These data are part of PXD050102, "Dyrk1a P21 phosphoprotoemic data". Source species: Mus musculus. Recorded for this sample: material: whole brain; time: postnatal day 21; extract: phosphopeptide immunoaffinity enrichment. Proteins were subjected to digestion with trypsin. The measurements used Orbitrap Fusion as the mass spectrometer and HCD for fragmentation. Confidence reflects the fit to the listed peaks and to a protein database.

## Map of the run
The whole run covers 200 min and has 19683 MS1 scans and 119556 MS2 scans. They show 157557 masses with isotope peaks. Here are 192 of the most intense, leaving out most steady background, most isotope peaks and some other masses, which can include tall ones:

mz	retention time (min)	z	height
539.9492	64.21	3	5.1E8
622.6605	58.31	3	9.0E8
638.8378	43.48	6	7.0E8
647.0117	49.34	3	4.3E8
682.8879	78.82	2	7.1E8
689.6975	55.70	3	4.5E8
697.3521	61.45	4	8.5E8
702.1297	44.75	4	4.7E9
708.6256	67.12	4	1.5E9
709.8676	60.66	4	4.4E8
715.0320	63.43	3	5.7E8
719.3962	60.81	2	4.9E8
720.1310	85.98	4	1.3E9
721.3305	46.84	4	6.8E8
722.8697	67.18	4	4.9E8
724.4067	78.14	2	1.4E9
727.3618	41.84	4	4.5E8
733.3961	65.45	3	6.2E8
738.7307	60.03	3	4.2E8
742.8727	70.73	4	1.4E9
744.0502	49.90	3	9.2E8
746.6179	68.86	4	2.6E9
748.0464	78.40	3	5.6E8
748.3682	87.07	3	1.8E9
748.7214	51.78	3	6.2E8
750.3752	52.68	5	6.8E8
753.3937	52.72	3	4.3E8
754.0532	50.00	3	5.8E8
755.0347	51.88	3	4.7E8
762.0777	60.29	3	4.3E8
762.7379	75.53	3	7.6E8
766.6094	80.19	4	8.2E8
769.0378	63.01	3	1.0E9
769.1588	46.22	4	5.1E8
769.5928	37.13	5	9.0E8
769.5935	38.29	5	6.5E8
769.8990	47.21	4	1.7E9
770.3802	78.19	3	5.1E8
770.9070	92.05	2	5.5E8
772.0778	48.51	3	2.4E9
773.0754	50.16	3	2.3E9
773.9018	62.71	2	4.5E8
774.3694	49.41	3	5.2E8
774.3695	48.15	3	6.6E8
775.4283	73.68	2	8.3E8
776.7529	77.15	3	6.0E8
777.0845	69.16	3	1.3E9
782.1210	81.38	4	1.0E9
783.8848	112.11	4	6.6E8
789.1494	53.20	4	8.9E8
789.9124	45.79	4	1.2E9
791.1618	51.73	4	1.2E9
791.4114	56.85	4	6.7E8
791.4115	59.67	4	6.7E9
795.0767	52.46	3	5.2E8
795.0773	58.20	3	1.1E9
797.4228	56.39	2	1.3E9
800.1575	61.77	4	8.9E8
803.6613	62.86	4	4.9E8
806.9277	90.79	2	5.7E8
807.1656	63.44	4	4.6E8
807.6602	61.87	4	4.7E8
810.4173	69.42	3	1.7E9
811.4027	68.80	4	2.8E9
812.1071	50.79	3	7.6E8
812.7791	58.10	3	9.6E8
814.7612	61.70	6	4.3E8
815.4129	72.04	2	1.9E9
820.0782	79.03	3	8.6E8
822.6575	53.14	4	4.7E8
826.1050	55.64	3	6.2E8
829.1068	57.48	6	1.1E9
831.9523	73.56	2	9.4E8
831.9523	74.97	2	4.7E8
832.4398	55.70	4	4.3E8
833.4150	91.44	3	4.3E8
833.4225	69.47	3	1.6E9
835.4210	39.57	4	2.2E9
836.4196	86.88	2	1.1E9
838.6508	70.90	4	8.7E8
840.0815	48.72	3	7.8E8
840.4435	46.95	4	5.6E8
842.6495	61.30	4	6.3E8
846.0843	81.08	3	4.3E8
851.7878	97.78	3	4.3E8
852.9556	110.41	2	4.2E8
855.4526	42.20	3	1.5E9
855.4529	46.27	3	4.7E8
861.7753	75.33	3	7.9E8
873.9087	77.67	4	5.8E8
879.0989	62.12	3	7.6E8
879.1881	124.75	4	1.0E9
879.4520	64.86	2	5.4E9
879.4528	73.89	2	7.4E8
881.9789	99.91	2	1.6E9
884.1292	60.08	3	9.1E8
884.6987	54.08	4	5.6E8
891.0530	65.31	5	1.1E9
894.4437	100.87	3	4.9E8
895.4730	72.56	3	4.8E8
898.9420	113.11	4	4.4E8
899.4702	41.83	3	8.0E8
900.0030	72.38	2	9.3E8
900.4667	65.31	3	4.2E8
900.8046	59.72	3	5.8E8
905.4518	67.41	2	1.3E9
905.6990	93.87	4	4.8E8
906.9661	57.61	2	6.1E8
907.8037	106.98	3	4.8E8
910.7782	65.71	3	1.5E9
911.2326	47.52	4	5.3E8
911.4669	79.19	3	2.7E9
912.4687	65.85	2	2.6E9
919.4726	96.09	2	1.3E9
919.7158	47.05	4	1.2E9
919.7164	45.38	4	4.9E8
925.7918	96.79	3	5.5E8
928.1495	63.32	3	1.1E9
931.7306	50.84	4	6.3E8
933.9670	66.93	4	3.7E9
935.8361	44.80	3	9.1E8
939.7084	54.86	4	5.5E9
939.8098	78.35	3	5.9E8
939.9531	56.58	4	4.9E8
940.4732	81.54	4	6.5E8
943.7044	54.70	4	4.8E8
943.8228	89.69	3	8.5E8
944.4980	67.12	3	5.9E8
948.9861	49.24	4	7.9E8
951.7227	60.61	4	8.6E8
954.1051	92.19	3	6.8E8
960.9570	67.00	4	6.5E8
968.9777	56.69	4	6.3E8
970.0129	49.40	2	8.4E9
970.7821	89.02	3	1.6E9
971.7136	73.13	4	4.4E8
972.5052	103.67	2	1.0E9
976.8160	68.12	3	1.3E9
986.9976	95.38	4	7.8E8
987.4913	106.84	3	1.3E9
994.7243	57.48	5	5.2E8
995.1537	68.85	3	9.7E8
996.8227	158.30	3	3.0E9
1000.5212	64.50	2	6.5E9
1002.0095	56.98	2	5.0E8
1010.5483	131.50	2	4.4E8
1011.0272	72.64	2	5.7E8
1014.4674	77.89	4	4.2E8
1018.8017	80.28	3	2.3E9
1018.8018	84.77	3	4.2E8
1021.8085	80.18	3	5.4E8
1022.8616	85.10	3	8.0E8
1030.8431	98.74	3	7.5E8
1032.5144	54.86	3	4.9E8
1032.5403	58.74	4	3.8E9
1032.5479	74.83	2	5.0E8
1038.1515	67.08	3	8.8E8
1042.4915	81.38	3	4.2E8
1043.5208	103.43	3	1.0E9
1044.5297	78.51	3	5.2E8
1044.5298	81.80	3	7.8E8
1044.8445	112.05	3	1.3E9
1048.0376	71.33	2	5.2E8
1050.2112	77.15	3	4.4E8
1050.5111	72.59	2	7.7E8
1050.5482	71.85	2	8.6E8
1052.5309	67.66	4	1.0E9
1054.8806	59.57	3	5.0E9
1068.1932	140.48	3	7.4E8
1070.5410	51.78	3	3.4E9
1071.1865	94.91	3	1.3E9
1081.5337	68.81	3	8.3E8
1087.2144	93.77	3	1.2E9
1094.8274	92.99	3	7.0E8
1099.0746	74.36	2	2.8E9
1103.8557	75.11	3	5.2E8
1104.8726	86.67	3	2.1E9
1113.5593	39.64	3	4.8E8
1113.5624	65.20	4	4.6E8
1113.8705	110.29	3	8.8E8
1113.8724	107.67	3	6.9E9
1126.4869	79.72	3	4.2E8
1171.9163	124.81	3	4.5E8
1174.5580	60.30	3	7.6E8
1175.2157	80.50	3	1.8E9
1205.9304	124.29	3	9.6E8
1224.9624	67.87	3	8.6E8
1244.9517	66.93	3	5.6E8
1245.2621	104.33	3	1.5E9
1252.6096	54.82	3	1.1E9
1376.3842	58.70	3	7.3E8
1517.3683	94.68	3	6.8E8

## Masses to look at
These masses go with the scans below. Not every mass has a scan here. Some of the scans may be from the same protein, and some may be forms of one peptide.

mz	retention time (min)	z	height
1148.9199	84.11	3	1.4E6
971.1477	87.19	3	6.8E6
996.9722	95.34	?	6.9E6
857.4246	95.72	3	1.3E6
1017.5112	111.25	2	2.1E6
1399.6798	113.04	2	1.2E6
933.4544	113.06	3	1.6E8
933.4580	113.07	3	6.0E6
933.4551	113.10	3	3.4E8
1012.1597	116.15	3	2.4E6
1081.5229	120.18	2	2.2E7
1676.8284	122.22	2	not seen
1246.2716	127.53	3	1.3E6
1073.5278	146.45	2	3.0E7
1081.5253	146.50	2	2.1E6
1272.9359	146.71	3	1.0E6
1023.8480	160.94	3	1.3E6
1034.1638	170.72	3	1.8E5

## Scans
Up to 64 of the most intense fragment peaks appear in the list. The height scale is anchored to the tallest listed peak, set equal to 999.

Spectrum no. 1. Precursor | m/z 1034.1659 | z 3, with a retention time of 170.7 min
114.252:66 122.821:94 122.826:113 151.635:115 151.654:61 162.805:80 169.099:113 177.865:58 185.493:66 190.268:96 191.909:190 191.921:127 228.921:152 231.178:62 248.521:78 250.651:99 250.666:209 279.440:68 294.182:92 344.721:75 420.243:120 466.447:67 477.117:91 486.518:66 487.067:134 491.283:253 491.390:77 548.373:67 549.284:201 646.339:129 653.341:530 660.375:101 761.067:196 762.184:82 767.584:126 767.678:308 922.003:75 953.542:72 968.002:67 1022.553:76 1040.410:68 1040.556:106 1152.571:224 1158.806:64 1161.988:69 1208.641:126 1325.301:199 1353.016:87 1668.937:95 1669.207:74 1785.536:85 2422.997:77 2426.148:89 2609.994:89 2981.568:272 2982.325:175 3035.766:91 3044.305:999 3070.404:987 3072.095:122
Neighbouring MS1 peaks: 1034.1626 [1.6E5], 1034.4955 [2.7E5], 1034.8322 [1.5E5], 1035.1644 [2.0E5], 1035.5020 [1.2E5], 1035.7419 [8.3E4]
Matched peaks:
| m/z | ion |
|---|---|
| 653.341 | y(5)+ |
| 1152.571 | y(10)+ |
| 420.243 | b(1)+ |
| 549.284 | b(2)+ |
| 646.339 | b(3)+ |
| 953.542 | b(6)+ |
| 1040.556 | b(7)+ |
| 1208.641 | b(9)+ |
| 1022.553 | b(7)-H2O+ |
Best candidate: [TMTpro]-DEPPPLSPAPLT[Phospho]PAT[Phospho]PSSLDPFFSR (high, 85%)

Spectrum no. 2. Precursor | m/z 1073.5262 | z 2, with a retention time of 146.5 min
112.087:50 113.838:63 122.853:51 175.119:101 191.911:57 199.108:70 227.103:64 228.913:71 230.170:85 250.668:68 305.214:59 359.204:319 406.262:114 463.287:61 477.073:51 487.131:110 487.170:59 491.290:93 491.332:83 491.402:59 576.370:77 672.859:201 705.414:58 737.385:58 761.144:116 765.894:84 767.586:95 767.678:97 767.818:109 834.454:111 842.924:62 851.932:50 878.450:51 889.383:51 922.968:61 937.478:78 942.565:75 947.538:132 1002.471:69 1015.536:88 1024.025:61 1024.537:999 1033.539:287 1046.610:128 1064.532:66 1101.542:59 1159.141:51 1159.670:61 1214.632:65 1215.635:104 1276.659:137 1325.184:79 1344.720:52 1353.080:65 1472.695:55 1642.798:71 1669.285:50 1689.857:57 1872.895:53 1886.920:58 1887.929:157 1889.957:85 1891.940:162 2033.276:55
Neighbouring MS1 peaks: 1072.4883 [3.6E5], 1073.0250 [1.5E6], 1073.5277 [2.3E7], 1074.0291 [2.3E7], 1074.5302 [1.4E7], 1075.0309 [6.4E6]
Matched peaks:
| m/z | ion |
|---|---|
| 175.119 | y(1)+ |
| 359.204 | y(3)+ |
| 406.262 | b(1)+ |
| 463.287 | b(2)+ |
| 576.370 | b(3)+ |
| 705.414 | b(4)+ |
| 834.454 | b(5)+ |
| 947.538 | b(6)+ |
| 1046.610 | b(7)+ |
| 889.383 | y(8)-H3PO4+ |
| 1002.471 | y(9)-H3PO4+ |
| 1101.542 | y(10)-H3PO4+ |
| 1214.632 | y(11)-H3PO4+ |
| 1472.695 | y(13)-H3PO4+ |
| 1642.798 | y(15)-H3PO4+ |
| 1689.857 | b(13)-H3PO4+ |
| 1024.537 | p-H3PO4++ |
| 1064.532 | p-H2O++ |
| 112.087 | immonium R-NH3 |
| 305.214 | cleaved tag |
Best candidate: [TMTpro]-TGLEELVLSEMNS[Phospho]PSR (high, 85%) or [TMTpro]-TGLEELVLS[Phospho]EMNSPSR (very low, 15%)

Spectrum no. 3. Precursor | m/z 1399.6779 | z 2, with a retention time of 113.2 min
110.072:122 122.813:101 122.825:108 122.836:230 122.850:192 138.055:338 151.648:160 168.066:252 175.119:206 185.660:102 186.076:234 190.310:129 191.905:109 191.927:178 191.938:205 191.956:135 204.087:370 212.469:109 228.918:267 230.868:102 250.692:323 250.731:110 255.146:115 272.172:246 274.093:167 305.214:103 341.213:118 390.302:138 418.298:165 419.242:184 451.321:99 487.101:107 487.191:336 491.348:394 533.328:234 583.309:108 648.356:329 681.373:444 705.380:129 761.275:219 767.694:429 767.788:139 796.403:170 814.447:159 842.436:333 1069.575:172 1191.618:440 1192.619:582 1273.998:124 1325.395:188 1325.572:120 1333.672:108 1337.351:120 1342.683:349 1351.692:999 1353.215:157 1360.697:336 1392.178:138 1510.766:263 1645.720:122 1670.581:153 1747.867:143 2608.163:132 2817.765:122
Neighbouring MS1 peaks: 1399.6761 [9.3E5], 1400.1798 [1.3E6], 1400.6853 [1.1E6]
Matched peaks:
| m/z | ion |
|---|---|
| 175.119 | y(1)+ |
| 272.172 | y(2)+ |
| 419.242 | y(3)+ |
| 681.373 | y(5)+ |
| 796.403 | y(6)+ |
| 1191.618 | y(10)+ |
| 418.298 | b(1)+ |
| 533.328 | b(2)+ |
| 648.356 | b(3)+ |
| 705.380 | b(4)+ |
| 842.436 | b(5)+ |
| 1069.575 | b(7)+ |
| 255.146 | y(2)-NH3+ |
| 390.302 | a(1)+ |
| 110.072 | immonium H |
| 305.214 | cleaved tag |
| 1192.619 | y(10)+ iso1 |
Best candidate: [TMTpro]-LDDGHLNNSLGS[Phospho]PVQADVYFPR (high, 85%) or [TMTpro]-LDDGHLNNS[Phospho]LGSPVQADVYFPR (very low, 10%)

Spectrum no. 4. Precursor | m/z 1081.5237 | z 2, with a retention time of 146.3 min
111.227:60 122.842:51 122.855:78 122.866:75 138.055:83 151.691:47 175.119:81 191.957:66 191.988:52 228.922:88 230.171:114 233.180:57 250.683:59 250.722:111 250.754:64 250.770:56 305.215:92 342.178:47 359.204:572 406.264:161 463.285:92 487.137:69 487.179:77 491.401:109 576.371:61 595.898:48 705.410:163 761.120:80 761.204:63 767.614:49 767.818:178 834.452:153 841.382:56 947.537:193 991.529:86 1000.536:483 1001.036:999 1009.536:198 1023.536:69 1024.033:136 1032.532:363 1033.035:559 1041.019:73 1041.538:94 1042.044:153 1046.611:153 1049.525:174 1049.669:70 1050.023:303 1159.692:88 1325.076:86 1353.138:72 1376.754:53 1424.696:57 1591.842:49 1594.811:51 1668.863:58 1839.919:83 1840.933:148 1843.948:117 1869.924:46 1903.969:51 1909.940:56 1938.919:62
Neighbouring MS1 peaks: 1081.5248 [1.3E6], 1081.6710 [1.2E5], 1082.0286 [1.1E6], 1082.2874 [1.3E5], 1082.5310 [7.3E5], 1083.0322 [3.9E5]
Against scan 2, this peptide measures about 15.99 Da heavier. Recurring here: that scan's b(2)+, b(3)+, b(4)+, b(5)+, b(6)+, b(7)+, y(1)+ and y(3)+.
Matched peaks:
| m/z | ion |
|---|---|
| 175.119 | y(1)+ |
| 359.204 | y(3)+ |
| 406.264 | b(1)+ |
| 463.285 | b(2)+ |
| 576.371 | b(3)+ |
| 705.410 | b(4)+ |
| 834.452 | b(5)+ |
| 947.537 | b(6)+ |
| 1046.611 | b(7)+ |
| 1159.692 | b(8)+ |
| 342.178 | y(3)-NH3+ |
| 841.382 | y(14)-H2O++ |
| 1032.532 | p-H3PO4++ |
| 1049.525 | p-CH4SO++ |
| 305.215 | cleaved tag |
| 1033.035 | p-H3PO4++ iso1 |
| 1050.023 | p-CH4SO++ iso1 |
Best candidate: [TMTpro]-TGLEELVLSEM[Oxidation]NS[Phospho]PSR (moderate, 80%) or [TMTpro]-TGLEELVLS[Phospho]EM[Oxidation]NSPSR (very low, 20%)

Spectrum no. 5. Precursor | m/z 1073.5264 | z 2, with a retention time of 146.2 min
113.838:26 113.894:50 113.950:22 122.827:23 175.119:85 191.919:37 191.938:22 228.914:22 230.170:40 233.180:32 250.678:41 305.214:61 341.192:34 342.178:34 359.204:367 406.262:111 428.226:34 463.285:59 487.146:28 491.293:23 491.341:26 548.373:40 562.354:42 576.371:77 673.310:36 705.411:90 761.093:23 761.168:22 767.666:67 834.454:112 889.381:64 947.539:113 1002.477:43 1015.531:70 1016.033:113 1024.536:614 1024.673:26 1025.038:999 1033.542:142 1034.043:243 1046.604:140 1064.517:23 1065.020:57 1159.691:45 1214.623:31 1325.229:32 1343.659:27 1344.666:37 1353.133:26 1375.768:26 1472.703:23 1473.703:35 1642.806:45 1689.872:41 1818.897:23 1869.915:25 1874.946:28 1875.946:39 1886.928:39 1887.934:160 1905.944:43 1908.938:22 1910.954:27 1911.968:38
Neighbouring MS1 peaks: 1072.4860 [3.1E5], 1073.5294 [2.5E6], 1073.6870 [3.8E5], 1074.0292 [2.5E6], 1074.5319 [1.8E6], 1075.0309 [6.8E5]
Same precursor as scan 2 and at about the same time. Shared peaks include that scan's b(2)+, b(3)+, b(4)+, b(5)+, b(6)+, b(7)+, y(1)+ and y(3)+.
Matched peaks:
| m/z | ion |
|---|---|
| 175.119 | y(1)+ |
| 359.204 | y(3)+ |
| 406.262 | b(1)+ |
| 463.285 | b(2)+ |
| 576.371 | b(3)+ |
| 705.411 | b(4)+ |
| 834.454 | b(5)+ |
| 947.539 | b(6)+ |
| 1046.604 | b(7)+ |
| 1159.691 | b(8)+ |
| 1375.768 | b(10)+ |
| 341.192 | y(3)-H2O+ |
| 342.178 | y(3)-NH3+ |
| 428.226 | y(4)-H3PO4+ |
| 673.310 | y(6)-H3PO4+ |
| 889.381 | y(8)-H3PO4+ |
| 1002.477 | y(9)-H3PO4+ |
| 1214.623 | y(11)-H3PO4+ |
| 1343.659 | y(12)-H3PO4+ |
| 1472.703 | y(13)-H3PO4+ |
| 1642.806 | y(15)-H3PO4+ |
| 1689.872 | b(13)-H3PO4+ |
| 548.373 | a(3)+ |
| 1024.536 | p-H3PO4++ |
| 1064.517 | p-H2O++ |
| 1065.020 | p-NH3++ |
| 305.214 | cleaved tag |
| 1025.038 | p-H3PO4++ iso1 |
| 1344.666 | y(12)-H3PO4+ iso1 |
| 1473.703 | y(13)-H3PO4+ iso1 |
Best candidate: [TMTpro]-TGLEELVLSEMNS[Phospho]PSR (very high, 99%)

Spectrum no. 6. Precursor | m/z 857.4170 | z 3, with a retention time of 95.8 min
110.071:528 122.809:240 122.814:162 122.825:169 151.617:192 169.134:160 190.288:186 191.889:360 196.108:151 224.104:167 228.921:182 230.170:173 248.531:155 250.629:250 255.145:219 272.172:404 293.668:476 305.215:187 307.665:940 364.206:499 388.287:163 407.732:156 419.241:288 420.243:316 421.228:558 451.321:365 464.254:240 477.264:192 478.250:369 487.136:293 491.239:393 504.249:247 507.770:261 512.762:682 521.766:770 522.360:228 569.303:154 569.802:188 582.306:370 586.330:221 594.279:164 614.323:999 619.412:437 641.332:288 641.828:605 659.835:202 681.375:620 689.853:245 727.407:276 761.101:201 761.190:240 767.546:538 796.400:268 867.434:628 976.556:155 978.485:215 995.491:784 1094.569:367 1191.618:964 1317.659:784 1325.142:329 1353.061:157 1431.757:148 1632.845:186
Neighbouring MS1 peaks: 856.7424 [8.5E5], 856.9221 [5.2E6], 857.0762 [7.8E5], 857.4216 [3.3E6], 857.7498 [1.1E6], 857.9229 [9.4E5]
Relative to scan 3, this peptide measures about 228.11 Da lighter. Shared peaks include scan 3's y(2)+, y(3)+, y(5)+, y(6)+ and y(10)+. Moved by the same mass: scan 3's b(3)+ to 420.243 (b(1)+ here), b(4)+ to 477.264 (b(2)+ here), b(5)+ to 614.323 (b(3)+ here).
Matched peaks:
| m/z | ion |
|---|---|
| 272.172 | y(2)+ |
| 419.241 | y(3)+ |
| 582.306 | y(4)+ |
| 681.375 | y(5)+ |
| 796.400 | y(6)+ |
| 867.434 | y(7)+ |
| 995.491 | y(8)+ |
| 1094.569 | y(9)+ |
| 1191.618 | y(10)+ |
| 420.243 | b(1)+ |
| 477.264 | b(2)+ |
| 614.323 | b(3)+ |
| 307.665 | b(3)++ |
| 727.407 | b(4)+ |
| 364.206 | b(4)++ |
| 421.228 | b(5)++ |
| 478.250 | b(6)++ |
| 521.766 | b(7)++ |
| 255.145 | y(2)-NH3+ |
| 1317.659 | y(12)-H3PO4+ |
| 512.762 | b(7)-H2O++ |
| 569.303 | b(8)-H2O++ |
| 641.332 | b(10)-H3PO4++ |
| 689.853 | b(11)-H3PO4++ |
| 586.330 | a(3)+ |
| 110.071 | immonium H |
| 305.215 | cleaved tag |
| 569.802 | b(8)-H2O++ iso1 |
Best candidate: [TMTpro]-DGHLNNSLGS[Phospho]PVQADVYFPR (high, 90%) or [TMTpro]-DGHLNNS[Phospho]LGSPVQADVYFPR (very low, 5%)

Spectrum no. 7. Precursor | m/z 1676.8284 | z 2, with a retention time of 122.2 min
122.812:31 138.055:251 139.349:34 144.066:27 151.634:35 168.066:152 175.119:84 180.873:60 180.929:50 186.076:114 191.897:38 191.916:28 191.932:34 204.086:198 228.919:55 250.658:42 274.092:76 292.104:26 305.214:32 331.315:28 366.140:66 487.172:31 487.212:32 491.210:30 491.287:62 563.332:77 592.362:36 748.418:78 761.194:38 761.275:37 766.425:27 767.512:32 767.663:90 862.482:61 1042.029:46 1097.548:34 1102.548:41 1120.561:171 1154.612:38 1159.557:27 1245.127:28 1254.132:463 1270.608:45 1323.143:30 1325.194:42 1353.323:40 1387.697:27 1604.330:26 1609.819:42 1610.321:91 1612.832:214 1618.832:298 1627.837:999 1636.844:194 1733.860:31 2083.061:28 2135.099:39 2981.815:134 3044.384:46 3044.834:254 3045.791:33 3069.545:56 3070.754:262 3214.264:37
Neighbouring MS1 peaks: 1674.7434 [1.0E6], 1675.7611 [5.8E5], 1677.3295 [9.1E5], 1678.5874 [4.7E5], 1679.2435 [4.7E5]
Matched peaks:
| m/z | ion |
|---|---|
| 175.119 | y(1)+ |
| 563.332 | y(4)+ |
| 862.482 | y(7)+ |
| 1120.561 | y(9)+ |
| 2083.061 | y(18)+ |
| 1042.029 | y(18)++ |
| 1254.132 | y(22)++ |
| 592.362 | b(3)+ |
| 1270.608 | b(9)+ |
| 1102.548 | y(9)-H2O+ |
| 1097.548 | y(19)-NH3++ |
| 1245.127 | y(22)-H2O++ |
| 748.418 | b(5)-H3PO4+ |
| 2135.099 | b(18)-H3PO4+ |
| 1627.837 | p-H3PO4++ |
| 305.214 | cleaved tag |
Best candidate: [TMTpro]-SLSSS[Phospho]PQAQPPRPAELSDEEVAELFQR (high, 85%) or [TMTpro]-SLSS[Phospho]SPQAQPPRPAELSDEEVAELFQR (very low, 5%)

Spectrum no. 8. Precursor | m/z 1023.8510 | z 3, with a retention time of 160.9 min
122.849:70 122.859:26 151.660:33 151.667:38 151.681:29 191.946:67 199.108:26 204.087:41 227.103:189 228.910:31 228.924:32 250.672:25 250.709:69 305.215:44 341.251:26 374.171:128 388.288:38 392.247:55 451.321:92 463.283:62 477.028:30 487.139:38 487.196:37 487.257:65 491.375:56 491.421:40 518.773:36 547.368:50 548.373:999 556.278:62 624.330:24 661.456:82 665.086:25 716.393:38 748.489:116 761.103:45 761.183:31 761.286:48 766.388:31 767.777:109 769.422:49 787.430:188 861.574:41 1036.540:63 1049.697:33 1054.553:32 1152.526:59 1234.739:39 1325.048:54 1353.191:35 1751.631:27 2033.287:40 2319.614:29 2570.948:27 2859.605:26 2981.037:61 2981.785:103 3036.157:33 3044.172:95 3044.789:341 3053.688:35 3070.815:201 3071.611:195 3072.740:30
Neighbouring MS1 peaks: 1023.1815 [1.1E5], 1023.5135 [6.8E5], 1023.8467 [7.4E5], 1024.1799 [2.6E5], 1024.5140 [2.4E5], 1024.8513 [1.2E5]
Matched peaks:
| m/z | ion |
|---|---|
| 451.321 | y(1)+ |
| 548.373 | y(2)+ |
| 661.456 | y(3)+ |
| 748.489 | y(4)+ |
| 861.574 | y(5)+ |
| 1234.739 | y(8)+ |
| 392.247 | b(1)+ |
| 463.283 | b(2)+ |
| 716.393 | b(5)-H3PO4+ |
| 787.430 | b(6)-H3PO4+ |
| 1152.526 | b(9)-H3PO4+ |
| 374.171 | internal PEF |
| 487.257 | internal PEFL |
| 305.215 | cleaved tag |
Best candidate: [TMTpro]-SAPSS[Phospho]APST[Phospho]PLSTDAPEFLSIPK[TMTpro] via the M+1 peak (low, 40%) or [TMTpro]-SAPS[Phospho]SAPST[Phospho]PLSTDAPEFLSIPK[TMTpro] via the M+1 peak (very low, 15%) or [TMTpro]-SAPSS[Phospho]APS[Phospho]TPLSTDAPEFLSIPK[TMTpro] via the M+1 peak (very low, 10%) or [TMTpro]-SAPSSAPS[Phospho]T[Phospho]PLSTDAPEFLSIPK[TMTpro] via the M+1 peak (very low, 10%)

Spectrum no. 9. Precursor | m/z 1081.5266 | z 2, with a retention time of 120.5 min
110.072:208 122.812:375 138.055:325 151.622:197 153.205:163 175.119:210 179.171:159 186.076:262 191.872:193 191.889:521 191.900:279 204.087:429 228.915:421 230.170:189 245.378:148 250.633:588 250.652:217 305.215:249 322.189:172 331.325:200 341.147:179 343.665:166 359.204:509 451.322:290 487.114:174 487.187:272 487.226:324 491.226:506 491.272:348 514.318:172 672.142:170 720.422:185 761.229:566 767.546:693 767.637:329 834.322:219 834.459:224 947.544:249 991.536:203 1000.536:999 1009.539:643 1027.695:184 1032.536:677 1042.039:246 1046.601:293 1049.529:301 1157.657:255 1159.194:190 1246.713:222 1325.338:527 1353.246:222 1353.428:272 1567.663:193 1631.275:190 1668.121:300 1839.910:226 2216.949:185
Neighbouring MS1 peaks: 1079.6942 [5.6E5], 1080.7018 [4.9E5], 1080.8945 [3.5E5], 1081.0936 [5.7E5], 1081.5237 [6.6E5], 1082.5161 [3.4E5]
Relative to scan 5, the neutral mass is about 16.00 Da heavier. Recurring here: that scan's b(5)+, b(6)+, b(7)+, y(1)+ and y(3)+.
Matched peaks:
| m/z | ion |
|---|---|
| 175.119 | y(1)+ |
| 359.204 | y(3)+ |
| 834.459 | b(5)+ |
| 947.544 | b(6)+ |
| 1046.601 | b(7)+ |
| 1246.713 | b(9)+ |
| 1032.536 | p-H3PO4++ |
| 1049.529 | p-CH4SO++ |
| 305.215 | cleaved tag |
Best candidate: [TMTpro]-TGLEELVLSEM[Oxidation]NS[Phospho]PSR (moderate, 80%) or [TMTpro]-TGLEELVLS[Phospho]EM[Oxidation]NSPSR (very low, 10%)

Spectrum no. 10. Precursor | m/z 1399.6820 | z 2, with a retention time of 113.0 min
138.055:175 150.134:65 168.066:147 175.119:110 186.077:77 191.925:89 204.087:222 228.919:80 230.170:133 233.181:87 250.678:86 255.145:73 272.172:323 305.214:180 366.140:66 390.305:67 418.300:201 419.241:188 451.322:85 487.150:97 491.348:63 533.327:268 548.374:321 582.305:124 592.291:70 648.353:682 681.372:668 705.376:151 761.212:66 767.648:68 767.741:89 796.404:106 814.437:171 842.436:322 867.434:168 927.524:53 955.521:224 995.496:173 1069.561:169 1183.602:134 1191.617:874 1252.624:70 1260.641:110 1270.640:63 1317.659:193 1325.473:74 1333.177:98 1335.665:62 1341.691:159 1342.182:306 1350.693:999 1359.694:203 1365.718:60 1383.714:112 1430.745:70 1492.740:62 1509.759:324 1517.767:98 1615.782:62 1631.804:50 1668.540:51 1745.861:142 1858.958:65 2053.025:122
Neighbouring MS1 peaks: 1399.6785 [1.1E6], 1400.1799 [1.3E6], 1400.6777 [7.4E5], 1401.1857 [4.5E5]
The same precursor as scan 3 and at about the same time. Recurring here: scan 3's b(5)+, b(7)+, y(1)+, y(2)+, y(3)+, y(5)+, y(6)+ and y(10)+.
Matched peaks:
| m/z | ion |
|---|---|
| 175.119 | y(1)+ |
| 272.172 | y(2)+ |
| 419.241 | y(3)+ |
| 582.305 | y(4)+ |
| 681.372 | y(5)+ |
| 796.404 | y(6)+ |
| 867.434 | y(7)+ |
| 995.496 | y(8)+ |
| 1191.617 | y(10)+ |
| 418.300 | b(1)+ |
| 533.327 | b(2)+ |
| 648.353 | b(3)+ |
| 705.376 | b(4)+ |
| 842.436 | b(5)+ |
| 955.521 | b(6)+ |
| 1069.561 | b(7)+ |
| 1183.602 | b(8)+ |
| 1270.640 | b(9)+ |
| 1383.714 | b(10)+ |
| 255.145 | y(2)-NH3+ |
| 1260.641 | y(11)-H3PO4+ |
| 1317.659 | y(12)-H3PO4+ |
| 1430.745 | y(13)-H3PO4+ |
| 1517.767 | y(14)-H3PO4+ |
| 1745.861 | y(16)-H3PO4+ |
| 1858.958 | y(17)-H3PO4+ |
| 2053.025 | y(19)-H3PO4+ |
| 1252.624 | b(9)-H2O+ |
| 1365.718 | b(10)-H2O+ |
| 1509.759 | b(12)-H3PO4+ |
| 390.305 | a(1)+ |
| 814.437 | a(5)+ |
| 927.524 | a(6)+ |
| 1350.693 | p-H3PO4++ |
| 305.214 | cleaved tag |
Best candidate: [TMTpro]-LDDGHLNNSLGS[Phospho]PVQADVYFPR (very high, 99%)

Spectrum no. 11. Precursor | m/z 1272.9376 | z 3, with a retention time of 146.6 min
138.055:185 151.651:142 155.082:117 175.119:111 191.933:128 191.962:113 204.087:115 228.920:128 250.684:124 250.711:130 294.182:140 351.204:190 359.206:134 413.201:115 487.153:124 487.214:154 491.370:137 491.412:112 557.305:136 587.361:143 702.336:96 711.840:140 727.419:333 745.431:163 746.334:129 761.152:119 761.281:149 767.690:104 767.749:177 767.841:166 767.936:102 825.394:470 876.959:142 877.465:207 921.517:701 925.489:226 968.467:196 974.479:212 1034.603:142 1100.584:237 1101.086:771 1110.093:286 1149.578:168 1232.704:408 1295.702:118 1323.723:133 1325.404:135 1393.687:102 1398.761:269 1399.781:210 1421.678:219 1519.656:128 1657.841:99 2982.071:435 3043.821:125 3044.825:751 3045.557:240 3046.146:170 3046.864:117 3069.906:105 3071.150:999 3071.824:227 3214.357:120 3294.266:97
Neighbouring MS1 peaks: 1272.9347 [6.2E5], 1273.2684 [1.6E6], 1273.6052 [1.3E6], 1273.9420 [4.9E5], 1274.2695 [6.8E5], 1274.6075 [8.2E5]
Matched peaks:
| m/z | ion |
|---|---|
| 175.119 | y(1)+ |
| 359.206 | y(3)+ |
| 557.305 | y(5)+ |
| 921.517 | y(9)+ |
| 1034.603 | y(10)+ |
| 1232.704 | y(12)+ |
| 974.479 | y(18)++ |
| 1149.578 | y(22)++ |
| 1519.656 | b(11)+ |
| 876.959 | y(17)-H3PO4++ |
| 925.489 | y(18)-H3PO4++ |
| 1100.584 | y(22)-H3PO4++ |
| 587.361 | b(3)-H3PO4+ |
| 294.182 | b(3)-H3PO4++ |
| 825.394 | b(5)-H3PO4+ |
| 413.201 | b(5)-H3PO4++ |
| 1421.678 | b(11)-H3PO4+ |
| 351.204 | internal PPVG |
| 877.465 | y(17)-H3PO4++ iso1 |
Best candidate: [TMTpro]-RGS[Phospho]GT[Phospho]PEAEGLPPVGPPPC[Carbamidomethyl]PS[Phospho]PTLPGPLPTPSR (high, 85%)

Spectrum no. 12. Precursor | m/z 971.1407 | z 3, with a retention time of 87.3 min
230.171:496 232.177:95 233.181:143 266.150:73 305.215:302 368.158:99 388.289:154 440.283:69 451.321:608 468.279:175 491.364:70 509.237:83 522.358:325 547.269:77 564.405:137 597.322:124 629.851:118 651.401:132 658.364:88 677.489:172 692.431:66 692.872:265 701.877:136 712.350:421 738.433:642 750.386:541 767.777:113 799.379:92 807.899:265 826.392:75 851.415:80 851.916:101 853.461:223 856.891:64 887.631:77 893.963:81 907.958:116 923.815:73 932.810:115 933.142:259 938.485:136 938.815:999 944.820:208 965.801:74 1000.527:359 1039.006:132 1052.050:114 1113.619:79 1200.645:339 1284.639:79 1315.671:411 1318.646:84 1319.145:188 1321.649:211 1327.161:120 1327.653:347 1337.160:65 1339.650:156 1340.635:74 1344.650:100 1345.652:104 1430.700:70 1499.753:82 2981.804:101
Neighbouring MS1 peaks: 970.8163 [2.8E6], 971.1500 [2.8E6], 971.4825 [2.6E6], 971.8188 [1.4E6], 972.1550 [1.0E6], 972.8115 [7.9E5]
Matched peaks:
| m/z | ion |
|---|---|
| 451.321 | y(1)+ |
| 522.358 | y(2)+ |
| 651.401 | y(3)+ |
| 738.433 | y(4)+ |
| 853.461 | y(5)+ |
| 1000.527 | y(6)+ |
| 1113.619 | y(7)+ |
| 1200.645 | y(8)+ |
| 1315.671 | y(9)+ |
| 468.279 | b(1)+ |
| 597.322 | b(2)+ |
| 712.350 | b(3)+ |
| 826.392 | b(4)+ |
| 629.851 | b(5)++ |
| 658.364 | b(6)++ |
| 692.872 | b(7)-H3PO4++ |
| 440.283 | a(1)+ |
| 938.485 | p-H3PO4+++ |
| 305.215 | cleaved tag |
Best candidate: [TMTpro]-YEDNK[TMTpro]GS[Phospho]NDSIFDSEAK[TMTpro] (high, 95%)

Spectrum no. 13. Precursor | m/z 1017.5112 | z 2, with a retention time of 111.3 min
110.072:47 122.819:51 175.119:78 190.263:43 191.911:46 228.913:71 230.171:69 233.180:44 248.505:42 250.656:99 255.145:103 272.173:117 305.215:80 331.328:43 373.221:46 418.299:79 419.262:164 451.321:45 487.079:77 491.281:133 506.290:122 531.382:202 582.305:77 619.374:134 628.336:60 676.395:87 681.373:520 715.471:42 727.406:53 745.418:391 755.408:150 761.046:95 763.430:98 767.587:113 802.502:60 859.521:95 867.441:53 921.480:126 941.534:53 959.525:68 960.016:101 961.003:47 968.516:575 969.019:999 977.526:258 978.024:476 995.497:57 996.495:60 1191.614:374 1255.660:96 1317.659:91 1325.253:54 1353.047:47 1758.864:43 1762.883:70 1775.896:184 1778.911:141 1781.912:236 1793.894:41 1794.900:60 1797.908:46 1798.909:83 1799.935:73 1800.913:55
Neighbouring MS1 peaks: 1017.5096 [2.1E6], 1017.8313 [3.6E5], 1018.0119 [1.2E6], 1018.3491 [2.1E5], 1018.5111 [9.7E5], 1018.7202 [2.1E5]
Relative to scan 6, the neutral mass is about 536.22 Da lighter. Shared peaks include that scan's y(2)+, y(4)+, y(5)+, y(7)+, y(8)+ and y(10)+.
Matched peaks:
| m/z | ion |
|---|---|
| 175.119 | y(1)+ |
| 272.173 | y(2)+ |
| 582.305 | y(4)+ |
| 681.373 | y(5)+ |
| 867.441 | y(7)+ |
| 995.497 | y(8)+ |
| 1191.614 | y(10)+ |
| 419.262 | b(1)+ |
| 506.290 | b(2)+ |
| 619.374 | b(3)+ |
| 676.395 | b(4)+ |
| 255.145 | y(2)-NH3+ |
| 1317.659 | y(12)-H3PO4+ |
| 745.418 | b(5)-H3PO4+ |
| 941.534 | b(7)-H3PO4+ |
| 1255.660 | b(10)-H3PO4+ |
| 968.516 | p-H3PO4++ |
| 305.215 | cleaved tag |
| 969.019 | p-H3PO4++ iso1 |
| 996.495 | y(8)+ iso1 |
Best candidate: [TMTpro]-NSLGS[Phospho]PVQADVYFPR (very high, 99%)

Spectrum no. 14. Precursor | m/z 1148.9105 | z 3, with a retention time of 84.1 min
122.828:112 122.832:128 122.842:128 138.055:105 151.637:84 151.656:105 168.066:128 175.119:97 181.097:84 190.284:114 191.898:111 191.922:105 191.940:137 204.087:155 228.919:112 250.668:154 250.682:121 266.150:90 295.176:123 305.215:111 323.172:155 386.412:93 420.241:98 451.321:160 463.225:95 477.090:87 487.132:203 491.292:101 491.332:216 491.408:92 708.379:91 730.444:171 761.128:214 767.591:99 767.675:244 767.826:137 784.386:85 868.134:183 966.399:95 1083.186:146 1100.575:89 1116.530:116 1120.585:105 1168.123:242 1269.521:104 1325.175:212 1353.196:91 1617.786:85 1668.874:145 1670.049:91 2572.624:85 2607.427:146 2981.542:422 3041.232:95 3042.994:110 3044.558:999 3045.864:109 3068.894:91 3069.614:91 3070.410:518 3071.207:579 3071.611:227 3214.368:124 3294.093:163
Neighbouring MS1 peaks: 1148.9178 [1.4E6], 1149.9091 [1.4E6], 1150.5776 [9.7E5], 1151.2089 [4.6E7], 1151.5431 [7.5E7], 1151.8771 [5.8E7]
Matched peaks: -
Best candidate: unidentified

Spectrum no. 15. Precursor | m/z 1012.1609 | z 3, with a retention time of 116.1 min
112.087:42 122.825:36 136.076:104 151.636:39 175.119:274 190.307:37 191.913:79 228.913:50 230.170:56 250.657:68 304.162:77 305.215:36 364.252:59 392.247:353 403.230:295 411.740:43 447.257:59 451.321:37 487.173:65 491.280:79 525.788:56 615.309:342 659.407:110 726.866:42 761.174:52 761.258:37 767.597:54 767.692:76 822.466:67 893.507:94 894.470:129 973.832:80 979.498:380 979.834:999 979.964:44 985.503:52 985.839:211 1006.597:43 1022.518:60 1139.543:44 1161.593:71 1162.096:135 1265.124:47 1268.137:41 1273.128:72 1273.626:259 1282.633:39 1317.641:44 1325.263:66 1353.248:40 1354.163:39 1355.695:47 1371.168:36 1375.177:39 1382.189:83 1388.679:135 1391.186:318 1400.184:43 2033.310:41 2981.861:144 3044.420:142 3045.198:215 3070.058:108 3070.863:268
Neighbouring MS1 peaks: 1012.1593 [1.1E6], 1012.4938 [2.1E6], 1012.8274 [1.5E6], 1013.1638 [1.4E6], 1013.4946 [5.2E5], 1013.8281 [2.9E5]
Matched peaks:
| m/z | ion |
|---|---|
| 175.119 | y(1)+ |
| 304.162 | y(2)+ |
| 403.230 | y(3)+ |
| 615.309 | y(5)+ |
| 392.247 | b(1)+ |
| 659.407 | b(4)+ |
| 822.466 | b(5)+ |
| 893.507 | b(6)+ |
| 1006.597 | b(7)+ |
| 894.470 | y(8)-H3PO4+ |
| 525.788 | y(9)-H3PO4++ |
| 726.866 | y(12)-H3PO4++ |
| 1139.543 | y(19)-H3PO4++ |
| 1273.128 | y(22)-H3PO4++ |
| 1161.593 | b(18)-H3PO4++ |
| 364.252 | a(1)+ |
| 979.498 | p-H3PO4+++ |
| 112.087 | immonium R-NH3 |
| 136.076 | immonium Y |
| 305.215 | cleaved tag |
| 979.834 | p-H3PO4+++ iso1 |
| 1162.096 | b(18)-H3PO4++ iso1 |
Best candidate: [TMTpro]-SPGLYAIGYEEC[Carbamidomethyl]IERPLS[Phospho]PDVER (very high, 99%)

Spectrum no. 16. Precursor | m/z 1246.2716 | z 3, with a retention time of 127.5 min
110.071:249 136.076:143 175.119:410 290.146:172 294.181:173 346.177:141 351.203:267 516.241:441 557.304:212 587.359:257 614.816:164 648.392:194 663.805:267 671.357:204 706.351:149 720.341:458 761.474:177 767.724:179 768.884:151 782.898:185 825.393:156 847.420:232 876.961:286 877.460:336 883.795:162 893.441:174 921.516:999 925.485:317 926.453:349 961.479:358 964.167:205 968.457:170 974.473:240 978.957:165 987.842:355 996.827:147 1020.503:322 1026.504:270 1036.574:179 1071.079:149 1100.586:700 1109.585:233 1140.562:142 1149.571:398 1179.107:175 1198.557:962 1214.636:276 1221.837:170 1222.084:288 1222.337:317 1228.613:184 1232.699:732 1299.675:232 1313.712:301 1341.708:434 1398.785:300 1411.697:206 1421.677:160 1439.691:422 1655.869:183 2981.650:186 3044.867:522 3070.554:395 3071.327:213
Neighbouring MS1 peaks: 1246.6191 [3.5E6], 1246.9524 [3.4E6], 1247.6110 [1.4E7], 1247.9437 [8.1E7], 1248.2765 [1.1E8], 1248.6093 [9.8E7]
Relative to scan 11, this peptide measures about 80.00 Da lighter. The peaks in common include that scan's y(1)+, y(5)+, y(9)+, y(12)+, y(18)++ and y(22)++.
Matched peaks:
| m/z | ion |
|---|---|
| 175.119 | y(1)+ |
| 557.304 | y(5)+ |
| 921.516 | y(9)+ |
| 1232.699 | y(12)+ |
| 974.473 | y(18)++ |
| 1149.571 | y(22)++ |
| 663.805 | b(10)++ |
| 1439.691 | b(11)+ |
| 720.341 | b(11)++ |
| 1398.785 | y(14)-H3PO4+ |
| 1655.869 | y(16)-H3PO4+ |
| 876.961 | y(17)-H3PO4++ |
| 925.485 | y(18)-H3PO4++ |
| 1100.586 | y(22)-H3PO4++ |
| 1140.562 | y(22)-H2O++ |
| 587.359 | b(3)-H3PO4+ |
| 294.181 | b(3)-H3PO4++ |
| 825.393 | b(5)-H2O+ |
| 614.816 | b(10)-H3PO4++ |
| 1341.708 | b(11)-H3PO4+ |
| 1421.677 | b(11)-H2O+ |
| 671.357 | b(11)-H3PO4++ |
| 1411.697 | a(11)+ |
| 351.203 | internal PPVG |
| 877.460 | y(17)-H3PO4++ iso1 |
Best candidate: [TMTpro]-RGS[Phospho]GTPEAEGLPPVGPPPC[Carbamidomethyl]PS[Phospho]PTLPGPLPTPSR (moderate, 80%) or [TMTpro]-RGSGT[Phospho]PEAEGLPPVGPPPC[Carbamidomethyl]PS[Phospho]PTLPGPLPTPSR (very low, 10%)

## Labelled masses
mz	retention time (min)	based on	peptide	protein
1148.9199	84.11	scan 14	unassigned	-
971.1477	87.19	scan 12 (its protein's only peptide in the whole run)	[TMTpro]-YEDNK[TMTpro]GS[Phospho]NDSIFDSEAK[TMTpro]	Pitpnc1 (rests on one peptide)
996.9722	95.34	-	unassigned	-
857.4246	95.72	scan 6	[TMTpro]-DGHLNNSLGS[Phospho]PVQADVYFPR (site uncertain)	Lgalsl
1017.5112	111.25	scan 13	[TMTpro]-NSLGS[Phospho]PVQADVYFPR	Lgalsl
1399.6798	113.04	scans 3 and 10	[TMTpro]-LDDGHLNNSLGS[Phospho]PVQADVYFPR	Lgalsl
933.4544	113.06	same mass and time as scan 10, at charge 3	[TMTpro]-LDDGHLNNSLGS[Phospho]PVQADVYFPR	Lgalsl
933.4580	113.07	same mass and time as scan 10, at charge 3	[TMTpro]-LDDGHLNNSLGS[Phospho]PVQADVYFPR	Lgalsl
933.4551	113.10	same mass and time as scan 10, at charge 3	[TMTpro]-LDDGHLNNSLGS[Phospho]PVQADVYFPR	Lgalsl
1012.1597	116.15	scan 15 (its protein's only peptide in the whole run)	[TMTpro]-SPGLYAIGYEEC[Carbamidomethyl]IERPLS[Phospho]PDVER	Msantd2 (rests on one peptide)
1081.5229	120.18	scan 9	[TMTpro]-TGLEELVLSEM[Oxidation]NS[Phospho]PSR (site uncertain)	Gripap1
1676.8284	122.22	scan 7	[TMTpro]-SLSSS[Phospho]PQAQPPRPAELSDEEVAELFQR (site uncertain)	Gripap1
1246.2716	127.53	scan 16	[TMTpro]-RGS[Phospho]GTPEAEGLPPVGPPPC[Carbamidomethyl]PS[Phospho]PTLPGPLPTPSR (site uncertain)	Camk2b
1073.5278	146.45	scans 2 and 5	[TMTpro]-TGLEELVLSEMNS[Phospho]PSR	Gripap1
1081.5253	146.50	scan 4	[TMTpro]-TGLEELVLSEM[Oxidation]NS[Phospho]PSR (site uncertain)	Gripap1
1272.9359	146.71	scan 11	[TMTpro]-RGS[Phospho]GT[Phospho]PEAEGLPPVGPPPC[Carbamidomethyl]PS[Phospho]PTLPGPLPTPSR	Camk2b
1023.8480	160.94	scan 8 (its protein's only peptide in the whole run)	[TMTpro]-SAPSS[Phospho]APST[Phospho]PLSTDAPEFLSIPK[TMTpro] via the M+1 peak (only a guess)	Pitpnc1, if the peptide is right (rests on one peptide)
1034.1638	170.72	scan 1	[TMTpro]-DEPPPLSPAPLT[Phospho]PAT[Phospho]PSSLDPFFSR	Huwe1

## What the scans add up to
- Scans 2, 4, 5, 7 and 9: 2 peptides of GRIP1-associated protein 1 (Gripap1, Q8VD04). These scans cover residues 608-623 and 653-679 of its 806 residues.
- Scans 3, 6, 10 and 13: 3 peptides of Galectin-related protein (Lgalsl, Q8VED9). These scans cover residues 14-35 of its 172 residues.